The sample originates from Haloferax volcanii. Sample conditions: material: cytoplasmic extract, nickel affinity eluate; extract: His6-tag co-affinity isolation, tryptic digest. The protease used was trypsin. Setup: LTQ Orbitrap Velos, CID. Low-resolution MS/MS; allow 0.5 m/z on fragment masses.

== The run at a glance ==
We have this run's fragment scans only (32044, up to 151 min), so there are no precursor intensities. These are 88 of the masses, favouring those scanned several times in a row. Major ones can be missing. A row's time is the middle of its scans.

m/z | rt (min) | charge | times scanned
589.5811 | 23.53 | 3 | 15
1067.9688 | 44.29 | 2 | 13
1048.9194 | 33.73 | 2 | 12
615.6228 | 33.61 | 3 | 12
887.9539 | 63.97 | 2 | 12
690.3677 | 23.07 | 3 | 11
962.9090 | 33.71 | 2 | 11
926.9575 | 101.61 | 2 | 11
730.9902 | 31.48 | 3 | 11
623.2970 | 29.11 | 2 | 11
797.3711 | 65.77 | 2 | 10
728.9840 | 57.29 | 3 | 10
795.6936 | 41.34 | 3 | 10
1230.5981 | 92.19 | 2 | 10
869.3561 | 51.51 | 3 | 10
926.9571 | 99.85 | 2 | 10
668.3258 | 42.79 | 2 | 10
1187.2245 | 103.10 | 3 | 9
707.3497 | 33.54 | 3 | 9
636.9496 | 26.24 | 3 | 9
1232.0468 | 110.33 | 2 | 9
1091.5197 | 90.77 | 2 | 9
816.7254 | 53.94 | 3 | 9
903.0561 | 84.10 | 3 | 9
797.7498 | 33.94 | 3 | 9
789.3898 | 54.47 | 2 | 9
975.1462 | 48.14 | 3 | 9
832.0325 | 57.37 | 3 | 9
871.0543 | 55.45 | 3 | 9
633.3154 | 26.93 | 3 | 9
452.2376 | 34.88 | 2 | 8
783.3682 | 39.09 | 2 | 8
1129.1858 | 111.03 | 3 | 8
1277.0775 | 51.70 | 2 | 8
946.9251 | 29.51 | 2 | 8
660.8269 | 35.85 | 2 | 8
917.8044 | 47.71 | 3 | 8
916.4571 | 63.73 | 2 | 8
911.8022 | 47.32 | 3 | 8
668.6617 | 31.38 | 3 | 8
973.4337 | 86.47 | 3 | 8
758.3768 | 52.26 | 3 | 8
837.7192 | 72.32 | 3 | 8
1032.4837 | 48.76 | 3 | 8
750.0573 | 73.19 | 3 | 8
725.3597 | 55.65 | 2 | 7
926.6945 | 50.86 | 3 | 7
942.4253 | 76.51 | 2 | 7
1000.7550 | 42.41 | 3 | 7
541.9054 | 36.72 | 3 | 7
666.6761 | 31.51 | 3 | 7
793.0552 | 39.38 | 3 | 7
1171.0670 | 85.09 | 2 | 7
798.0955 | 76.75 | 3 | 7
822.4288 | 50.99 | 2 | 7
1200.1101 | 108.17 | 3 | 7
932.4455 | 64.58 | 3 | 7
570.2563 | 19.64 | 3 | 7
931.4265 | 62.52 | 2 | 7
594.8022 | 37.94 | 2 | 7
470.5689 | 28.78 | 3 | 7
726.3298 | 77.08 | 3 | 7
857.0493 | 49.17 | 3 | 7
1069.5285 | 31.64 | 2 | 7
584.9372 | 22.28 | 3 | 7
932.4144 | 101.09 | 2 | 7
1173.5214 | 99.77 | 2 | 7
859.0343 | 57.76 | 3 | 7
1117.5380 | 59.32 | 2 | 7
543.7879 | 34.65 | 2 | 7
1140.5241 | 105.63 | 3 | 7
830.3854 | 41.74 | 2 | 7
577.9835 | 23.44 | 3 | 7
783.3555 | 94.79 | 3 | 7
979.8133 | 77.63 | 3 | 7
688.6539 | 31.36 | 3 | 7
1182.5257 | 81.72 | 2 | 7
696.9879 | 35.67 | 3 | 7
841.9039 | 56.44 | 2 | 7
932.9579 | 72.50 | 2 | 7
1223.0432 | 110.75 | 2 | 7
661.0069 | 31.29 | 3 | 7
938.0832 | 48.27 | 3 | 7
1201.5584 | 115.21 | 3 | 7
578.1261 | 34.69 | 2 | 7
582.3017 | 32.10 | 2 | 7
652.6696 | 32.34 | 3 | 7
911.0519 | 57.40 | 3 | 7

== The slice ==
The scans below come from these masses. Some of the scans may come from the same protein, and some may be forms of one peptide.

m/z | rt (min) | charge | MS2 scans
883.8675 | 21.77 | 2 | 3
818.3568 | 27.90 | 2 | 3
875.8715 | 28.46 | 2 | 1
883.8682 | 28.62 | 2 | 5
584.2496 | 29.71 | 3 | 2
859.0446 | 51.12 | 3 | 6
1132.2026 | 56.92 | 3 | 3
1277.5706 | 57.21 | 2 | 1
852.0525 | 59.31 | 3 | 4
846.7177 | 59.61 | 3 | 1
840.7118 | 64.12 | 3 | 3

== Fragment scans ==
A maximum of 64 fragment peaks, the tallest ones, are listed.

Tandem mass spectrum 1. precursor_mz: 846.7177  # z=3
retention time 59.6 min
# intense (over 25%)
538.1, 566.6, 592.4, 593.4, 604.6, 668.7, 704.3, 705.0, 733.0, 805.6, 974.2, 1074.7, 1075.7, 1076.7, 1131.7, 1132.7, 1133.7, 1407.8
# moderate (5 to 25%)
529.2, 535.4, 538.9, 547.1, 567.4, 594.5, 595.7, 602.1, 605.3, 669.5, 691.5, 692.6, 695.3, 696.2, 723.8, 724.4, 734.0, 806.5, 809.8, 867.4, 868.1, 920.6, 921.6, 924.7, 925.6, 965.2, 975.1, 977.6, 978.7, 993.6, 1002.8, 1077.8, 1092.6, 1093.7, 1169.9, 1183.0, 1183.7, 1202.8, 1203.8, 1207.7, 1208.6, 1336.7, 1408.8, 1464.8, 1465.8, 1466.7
Putative peptide: TVEMHHEEVDQ[Deamidated]AGPGDNVGFNVR, 80%; or something unlisted, 20%
From: Elongation factor 1-alpha (tuf, A0A6C0USX6), if the peptide is right
Fragment assignments: [(535.4, "y_4"), (538.1, "y_10(2+)"), (547.1, "b_9(2+)"), (566.6, "y_11(2+)"), (592.4, "y_5"), (593.4, "y_5 M+1"), (602.1, "y_12(2+)"), (604.6, "b_10(2+)"), (668.7, "b_11(2+) or b_19(3+)"), (691.5, "y_6"), (692.6, "y_6 M+1"), (704.3, "b_12(2+)"), (733.0, "b_13(2+)"), (805.6, "y_7"), (867.4, "b_16(2+)"), (920.6, "y_8"), (924.7, "b_17(2+)"), (965.2, "b_18-18(2+)"), (974.2, "b_18(2+)"), (977.6, "y_9"), (978.7, "y_9 M+1"), (993.6, "b_8 or b_19-18(2+)"), (1002.8, "b_19(2+)"), (1074.7, "y_10"), (1092.6, "b_9"), (1093.7, "b_9 M+1"), (1131.7, "y_11"), (1169.9, "y_21(2+)"), (1202.8, "y_12"), (1203.8, "y_12 M+1"), (1207.7, "b_10"), (1208.6, "b_10 M+1"), (1336.7, "b_11"), (1407.8, "b_12"), (1408.8, "b_12 M+1"), (1464.8, "b_13"), (1465.8, "b_13 M+1")]

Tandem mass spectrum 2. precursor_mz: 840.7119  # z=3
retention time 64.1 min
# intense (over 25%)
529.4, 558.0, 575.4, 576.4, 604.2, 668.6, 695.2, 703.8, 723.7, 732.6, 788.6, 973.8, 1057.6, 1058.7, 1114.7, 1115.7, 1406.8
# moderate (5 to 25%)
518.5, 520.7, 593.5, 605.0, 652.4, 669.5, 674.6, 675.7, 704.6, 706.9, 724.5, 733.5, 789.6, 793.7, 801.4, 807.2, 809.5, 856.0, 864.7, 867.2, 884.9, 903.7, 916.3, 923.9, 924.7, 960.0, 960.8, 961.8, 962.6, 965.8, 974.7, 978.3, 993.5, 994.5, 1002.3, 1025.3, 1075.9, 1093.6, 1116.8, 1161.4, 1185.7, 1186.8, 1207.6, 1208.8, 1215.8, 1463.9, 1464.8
Putative peptide: TVEMHHEEVDQAGPGDNVGFN[Ammonia-loss]VR, 70%; or something unlisted, 30%
From: Elongation factor 1-alpha (tuf, A0A6C0USX6), if the peptide is right
Fragment assignments: [(518.5, "y_4"), (529.4, "y_10(2+)"), (558.0, "y_11(2+)"), (575.4, "y_5"), (576.4, "y_5 M+1"), (593.5, "y_12(2+)"), (604.2, "b_10(2+)"), (668.6, "b_11(2+)"), (674.6, "y_6"), (695.2, "b_12-18(2+)"), (703.8, "b_12(2+)"), (732.6, "b_13(2+)"), (788.6, "y_7"), (789.6, "y_7 M+1"), (809.5, "b_15(2+)"), (867.2, "b_16(2+)"), (903.7, "y_8"), (923.9, "b_17(2+)"), (973.8, "b_18(2+)"), (993.5, "b_8"), (994.5, "b_8 M+1"), (1002.3, "b_19(2+)"), (1057.6, "y_10"), (1075.9, "b_20(2+)"), (1114.7, "y_11"), (1115.7, "y_11 M+1"), (1185.7, "y_12"), (1186.8, "y_12 M+1"), (1207.6, "b_10"), (1208.8, "b_10 M+1"), (1406.8, "b_12"), (1463.9, "b_13"), (1464.8, "b_13 M+1")]

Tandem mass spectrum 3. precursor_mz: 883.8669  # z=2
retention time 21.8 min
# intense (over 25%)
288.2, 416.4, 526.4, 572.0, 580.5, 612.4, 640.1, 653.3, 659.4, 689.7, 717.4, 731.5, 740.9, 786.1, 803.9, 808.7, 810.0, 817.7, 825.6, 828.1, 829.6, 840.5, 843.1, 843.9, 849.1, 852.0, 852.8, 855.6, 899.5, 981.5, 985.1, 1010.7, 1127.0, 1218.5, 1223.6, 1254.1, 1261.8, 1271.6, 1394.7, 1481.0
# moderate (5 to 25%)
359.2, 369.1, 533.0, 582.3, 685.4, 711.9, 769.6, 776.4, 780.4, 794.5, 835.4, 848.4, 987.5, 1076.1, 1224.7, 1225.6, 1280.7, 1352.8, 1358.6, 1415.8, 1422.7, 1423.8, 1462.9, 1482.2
Putative peptide: unknown

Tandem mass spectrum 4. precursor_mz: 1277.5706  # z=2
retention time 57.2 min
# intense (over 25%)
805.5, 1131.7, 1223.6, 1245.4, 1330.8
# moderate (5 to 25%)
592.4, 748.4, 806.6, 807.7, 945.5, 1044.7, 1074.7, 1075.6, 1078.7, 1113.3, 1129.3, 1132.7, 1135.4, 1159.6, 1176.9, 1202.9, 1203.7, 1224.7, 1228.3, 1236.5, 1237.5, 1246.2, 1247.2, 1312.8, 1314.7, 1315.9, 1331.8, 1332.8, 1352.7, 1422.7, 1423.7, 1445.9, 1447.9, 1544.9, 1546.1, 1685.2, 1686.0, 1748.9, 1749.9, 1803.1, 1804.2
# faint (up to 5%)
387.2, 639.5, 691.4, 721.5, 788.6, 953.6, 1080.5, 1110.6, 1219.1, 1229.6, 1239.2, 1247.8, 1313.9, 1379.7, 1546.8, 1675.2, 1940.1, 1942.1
Putative peptide: TVEM[Oxidation]HHEEVDQAGPGDNVGFNVR picked at isotope +1, 75%; or TVEM[Oxidation]HHEEVDQ[Deamidated]AGPGDNVGFNVR, 5%; or something unlisted, 20%
Deamidation and a 13C precursor both add about 1 Da.
From: Elongation factor 1-alpha (tuf, A0A6C0USX6), if the peptide is right
Fragment assignments for the leading candidate: [(592.4, "y_5"), (788.6, "y_7-17"), (805.5, "y_7"), (806.6, "y_7 M+1"), (1074.7, "y_10"), (1075.6, "y_10 M+1"), (1080.5, "a_9"), (1131.7, "y_11"), (1132.7, "y_11 M+1"), (1202.9, "y_12"), (1223.6, "b_10"), (1224.7, "b_10 M+1"), (1312.8, "y_13-18"), (1313.9, "y_13-18 M+1"), (1330.8, "y_13"), (1331.8, "y_13 M+1"), (1422.7, "b_12"), (1445.9, "y_14"), (1544.9, "y_15"), (1546.1, "y_15 M+1"), (1748.9, "b_16"), (1803.1, "y_17"), (1940.1, "y_18")]

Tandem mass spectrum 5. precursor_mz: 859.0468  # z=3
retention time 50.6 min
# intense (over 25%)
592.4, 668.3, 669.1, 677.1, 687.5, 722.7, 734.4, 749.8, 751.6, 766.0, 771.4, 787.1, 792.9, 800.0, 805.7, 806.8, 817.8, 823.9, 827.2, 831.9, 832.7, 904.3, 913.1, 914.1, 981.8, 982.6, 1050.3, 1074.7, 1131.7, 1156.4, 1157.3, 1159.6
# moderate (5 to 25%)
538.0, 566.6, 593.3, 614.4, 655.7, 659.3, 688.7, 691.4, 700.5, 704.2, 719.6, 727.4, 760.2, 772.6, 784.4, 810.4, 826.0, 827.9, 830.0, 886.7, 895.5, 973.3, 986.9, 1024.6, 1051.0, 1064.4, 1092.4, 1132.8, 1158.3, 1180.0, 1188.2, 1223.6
Putative peptide: unidentified

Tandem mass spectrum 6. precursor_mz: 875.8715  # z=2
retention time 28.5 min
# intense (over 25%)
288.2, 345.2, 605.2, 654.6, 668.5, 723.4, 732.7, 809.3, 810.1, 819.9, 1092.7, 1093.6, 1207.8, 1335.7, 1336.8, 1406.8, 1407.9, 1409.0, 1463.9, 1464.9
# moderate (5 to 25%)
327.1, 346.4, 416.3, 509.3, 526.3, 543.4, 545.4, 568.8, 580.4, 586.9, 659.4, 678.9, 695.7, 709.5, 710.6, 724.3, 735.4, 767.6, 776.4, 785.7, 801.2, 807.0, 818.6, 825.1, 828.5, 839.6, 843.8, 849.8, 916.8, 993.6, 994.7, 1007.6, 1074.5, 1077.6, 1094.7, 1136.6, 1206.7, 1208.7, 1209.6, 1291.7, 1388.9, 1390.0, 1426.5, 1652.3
Putative peptide: TVEMHHEEVDQAGPGD, 99%
From: Elongation factor 1-alpha (tuf, A0A6C0USX6)
Fragment assignments: [(288.2, "y_3"), (345.2, "y_4"), (416.3, "y_5"), (526.3, "y_6-18"), (580.4, "b_5-18"), (659.4, "y_7"), (668.5, "b_11(2+)"), (732.7, "b_13(2+)"), (735.4, "b_6"), (993.6, "b_8"), (1074.5, "b_9-18"), (1092.7, "b_9"), (1093.6, "b_9 M+1"), (1136.6, "y_11-17"), (1207.8, "b_10"), (1208.7, "b_10 M+1"), (1335.7, "b_11"), (1336.8, "b_11 M+1"), (1388.9, "b_12-18"), (1390.0, "b_12-18 M+1"), (1406.8, "b_12"), (1407.9, "b_12 M+1"), (1463.9, "b_13"), (1464.9, "b_13 M+1")]

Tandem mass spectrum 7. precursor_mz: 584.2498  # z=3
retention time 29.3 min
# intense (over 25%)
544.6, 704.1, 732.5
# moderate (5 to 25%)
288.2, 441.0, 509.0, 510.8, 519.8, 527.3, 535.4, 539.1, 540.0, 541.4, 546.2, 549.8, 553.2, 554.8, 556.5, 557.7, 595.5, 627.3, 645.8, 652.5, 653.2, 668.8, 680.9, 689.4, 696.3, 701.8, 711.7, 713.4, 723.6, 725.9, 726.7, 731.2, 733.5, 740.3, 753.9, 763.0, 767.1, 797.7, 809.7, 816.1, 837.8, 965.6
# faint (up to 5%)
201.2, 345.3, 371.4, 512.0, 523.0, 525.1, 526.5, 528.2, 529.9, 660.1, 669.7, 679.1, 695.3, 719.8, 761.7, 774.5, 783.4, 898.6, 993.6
Same neutral mass as scan 6, in a different charge state. The peaks in common include that scan's b_13(2+), y_3 and y_4.
Putative peptide: TVEMHHEEVDQAGPGD, 99%
From: Elongation factor 1-alpha (tuf, A0A6C0USX6)
Fragment assignments: [(201.2, "b_2"), (288.2, "y_3"), (345.3, "y_4"), (540.0, "b_15(3+)"), (544.6, "y_6 or y_15-18(3+)"), (645.8, "y_12(2+)"), (704.1, "b_12(2+)"), (723.6, "b_13-18(2+)"), (732.5, "b_13(2+)"), (809.7, "b_15(2+)")]

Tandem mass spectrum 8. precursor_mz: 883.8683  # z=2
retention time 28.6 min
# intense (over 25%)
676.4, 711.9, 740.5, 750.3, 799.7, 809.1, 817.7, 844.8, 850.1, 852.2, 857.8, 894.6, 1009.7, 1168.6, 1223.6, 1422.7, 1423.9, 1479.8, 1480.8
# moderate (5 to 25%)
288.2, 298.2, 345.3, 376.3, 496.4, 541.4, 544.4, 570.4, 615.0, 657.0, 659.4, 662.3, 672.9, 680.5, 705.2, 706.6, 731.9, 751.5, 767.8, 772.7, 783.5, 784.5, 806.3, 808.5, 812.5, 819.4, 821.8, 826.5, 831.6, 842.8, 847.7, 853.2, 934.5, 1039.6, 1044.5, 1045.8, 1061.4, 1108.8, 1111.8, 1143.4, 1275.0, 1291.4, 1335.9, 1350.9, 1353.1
Relative to scan 6, the neutral mass is about 15.99 Da heavier. Shared peaks include that scan's y_3, y_4 and y_7. Shifted by that mass, divided by the ion's charge: that scan's b_8 to 1009.7, b_9 to 1108.8, b_10 to 1223.6, b_11(2+) to 676.4, b_12 to 1422.7.
Putative peptide: TVEM[Oxidation]HHEEVDQAGPGD, 90%
From: Elongation factor 1-alpha (tuf, A0A6C0USX6)
Fragment assignments: [(288.2, "y_3"), (345.3, "y_4"), (544.4, "y_6"), (659.4, "y_7"), (676.4, "b_11(2+)"), (711.9, "b_12(2+)"), (817.7, "b_15(2+)"), (1009.7, "b_8"), (1108.8, "b_9"), (1223.6, "b_10"), (1422.7, "b_12"), (1479.8, "b_13"), (1480.8, "b_13 M+1")]

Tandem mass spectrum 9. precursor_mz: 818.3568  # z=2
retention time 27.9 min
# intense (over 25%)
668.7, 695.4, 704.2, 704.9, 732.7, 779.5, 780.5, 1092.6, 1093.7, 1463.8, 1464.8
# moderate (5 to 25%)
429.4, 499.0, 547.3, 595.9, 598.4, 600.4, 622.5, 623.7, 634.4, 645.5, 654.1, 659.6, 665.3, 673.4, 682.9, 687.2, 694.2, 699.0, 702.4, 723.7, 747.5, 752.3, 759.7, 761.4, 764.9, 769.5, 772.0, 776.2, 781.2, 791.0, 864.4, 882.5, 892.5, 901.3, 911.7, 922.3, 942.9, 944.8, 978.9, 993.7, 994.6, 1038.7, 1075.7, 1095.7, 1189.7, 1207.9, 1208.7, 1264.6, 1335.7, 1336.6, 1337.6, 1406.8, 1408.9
Relative to scan 6, the neutral mass is about 115.03 Da lighter. Recurring here: that scan's b_8, b_9, b_11, b_11(2+), b_12, b_13 and b_13(2+).
Putative peptide: TVEMHHEEVDQAGPG, 99%
From: Elongation factor 1-alpha (tuf, A0A6C0USX6)
Fragment assignments: [(429.4, "y_5"), (598.4, "b_5"), (654.1, "y_12(2+)"), (668.7, "b_11(2+)"), (704.2, "b_12(2+)"), (732.7, "b_13(2+)"), (864.4, "b_7"), (993.7, "b_8"), (994.6, "b_8 M+1"), (1038.7, "y_10"), (1092.6, "b_9"), (1093.7, "b_9 M+1"), (1189.7, "b_10-18"), (1335.7, "b_11"), (1406.8, "b_12"), (1463.8, "b_13"), (1464.8, "b_13 M+1")]

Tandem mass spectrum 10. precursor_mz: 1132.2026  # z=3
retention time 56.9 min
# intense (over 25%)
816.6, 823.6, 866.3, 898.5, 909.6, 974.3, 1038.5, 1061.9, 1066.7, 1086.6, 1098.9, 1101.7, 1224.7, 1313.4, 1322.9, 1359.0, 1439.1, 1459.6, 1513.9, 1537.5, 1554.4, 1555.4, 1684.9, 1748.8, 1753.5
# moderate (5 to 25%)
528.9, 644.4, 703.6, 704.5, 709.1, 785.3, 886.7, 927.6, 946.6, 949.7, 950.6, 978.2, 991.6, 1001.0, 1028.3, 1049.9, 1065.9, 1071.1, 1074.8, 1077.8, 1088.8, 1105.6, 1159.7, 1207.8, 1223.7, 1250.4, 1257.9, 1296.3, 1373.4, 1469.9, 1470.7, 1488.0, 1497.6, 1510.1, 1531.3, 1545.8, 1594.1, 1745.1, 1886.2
Putative peptide: TVEM[Oxidation]HHEEVDQ[Deamidated]AGPGDNVGFNVRGVGKDDIR, 15%; or TVEM[Oxidation]HHEEVDQAGPGDNVGFN[Deamidated]VRGVGKDDIR, 10%; or TVEM[Oxidation]HHEEVDQAGPGDN[Deamidated]VGFNVRGVGKDDIR, 5%; or TVEM[Oxidation]HHEEVDQAGPGDNVGFNVRGVGKDDIR picked at isotope +1, 5%; or something unlisted, 65%
From: Elongation factor 1-alpha (tuf, A0A6C0USX6), if the peptide is right
Fragment assignments for the leading candidate: [(703.6, "y_6 or b_12-18(2+)"), (785.3, "y_7-17"), (823.6, "y_15(2+)"), (898.5, "b_25(3+)"), (909.6, "y_17(2+)"), (1065.9, "y_29(3+)"), (1077.8, "y_21-18(2+)"), (1086.6, "y_21(2+)"), (1098.9, "y_30(3+)"), (1223.7, "b_10"), (1322.9, "y_25(2+)"), (1439.1, "b_27(2+)"), (1459.6, "y_27(2+)"), (1554.4, "b_29(2+)")]

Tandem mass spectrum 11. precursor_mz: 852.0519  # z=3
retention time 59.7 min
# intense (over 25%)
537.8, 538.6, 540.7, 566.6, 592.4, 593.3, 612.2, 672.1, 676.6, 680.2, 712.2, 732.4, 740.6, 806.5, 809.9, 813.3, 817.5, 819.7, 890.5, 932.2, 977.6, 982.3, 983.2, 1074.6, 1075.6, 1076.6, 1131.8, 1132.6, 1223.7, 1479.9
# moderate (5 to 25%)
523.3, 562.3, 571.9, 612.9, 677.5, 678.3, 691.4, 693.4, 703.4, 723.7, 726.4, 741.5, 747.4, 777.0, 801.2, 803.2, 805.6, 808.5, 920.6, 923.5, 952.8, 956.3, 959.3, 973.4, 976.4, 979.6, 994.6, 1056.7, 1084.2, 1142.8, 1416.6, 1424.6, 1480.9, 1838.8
Putative peptide: TVEM[Oxidation]HHEEVDQAGPGDNVGFNVR picked at isotope +1, 65%; or TVEM[Oxidation]HHEEVDQ[Deamidated]AGPGDNVGFNVR, 15%; or something unlisted, 20%
Deamidation and a 13C precursor both add about 1 Da.
From: Elongation factor 1-alpha (tuf, A0A6C0USX6)
Fragment assignments for the leading candidate: [(566.6, "y_11(2+)"), (592.4, "y_5"), (676.6, "b_11(2+)"), (691.4, "y_6"), (693.4, "y_19(3+)"), (712.2, "b_12(2+)"), (723.7, "y_14(2+)"), (740.6, "b_13(2+)"), (805.6, "y_7"), (808.5, "b_15-18(2+)"), (817.5, "b_15(2+)"), (920.6, "y_8"), (932.2, "b_17(2+)"), (977.6, "y_9"), (1056.7, "y_10-18"), (1074.6, "y_10"), (1131.8, "y_11"), (1132.6, "y_11 M+1"), (1223.7, "b_10"), (1479.9, "b_13"), (1480.9, "b_13 M+1")]

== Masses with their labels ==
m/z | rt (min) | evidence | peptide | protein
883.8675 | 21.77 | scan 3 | unlabelled | -
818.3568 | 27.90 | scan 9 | TVEMHHEEVDQAGPG | tuf
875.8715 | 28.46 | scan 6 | TVEMHHEEVDQAGPGD | tuf
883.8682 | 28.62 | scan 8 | TVEM[Oxidation]HHEEVDQAGPGD | tuf
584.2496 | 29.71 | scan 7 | TVEMHHEEVDQAGPGD | tuf
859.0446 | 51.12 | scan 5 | unlabelled | -
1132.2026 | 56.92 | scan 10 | TVEM[Oxidation]HHEEVDQ[Deamidated]AGPGDNVGFNVRGVGKDDIR (only a guess) | tuf, if the peptide is right
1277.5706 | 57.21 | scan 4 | TVEM[Oxidation]HHEEVDQAGPGDNVGFNVR picked at isotope +1 (uncertain) | tuf, if the peptide is right
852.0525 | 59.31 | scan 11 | TVEM[Oxidation]HHEEVDQAGPGDNVGFNVR picked at isotope +1 (uncertain) | tuf
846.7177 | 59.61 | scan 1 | TVEMHHEEVDQ[Deamidated]AGPGDNVGFNVR (uncertain) | tuf, if the peptide is right
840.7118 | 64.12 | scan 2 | TVEMHHEEVDQAGPGDNVGFN[Ammonia-loss]VR (uncertain) | tuf, if the peptide is right

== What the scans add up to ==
- Scans 6, 7, 8, 9 and 11: 3 peptides of Elongation factor 1-alpha (tuf, A0A6C0USX6). These scans cover residues 269-291 of its 421 residues. Scans 1, 2, 4 and 10 may belong here too.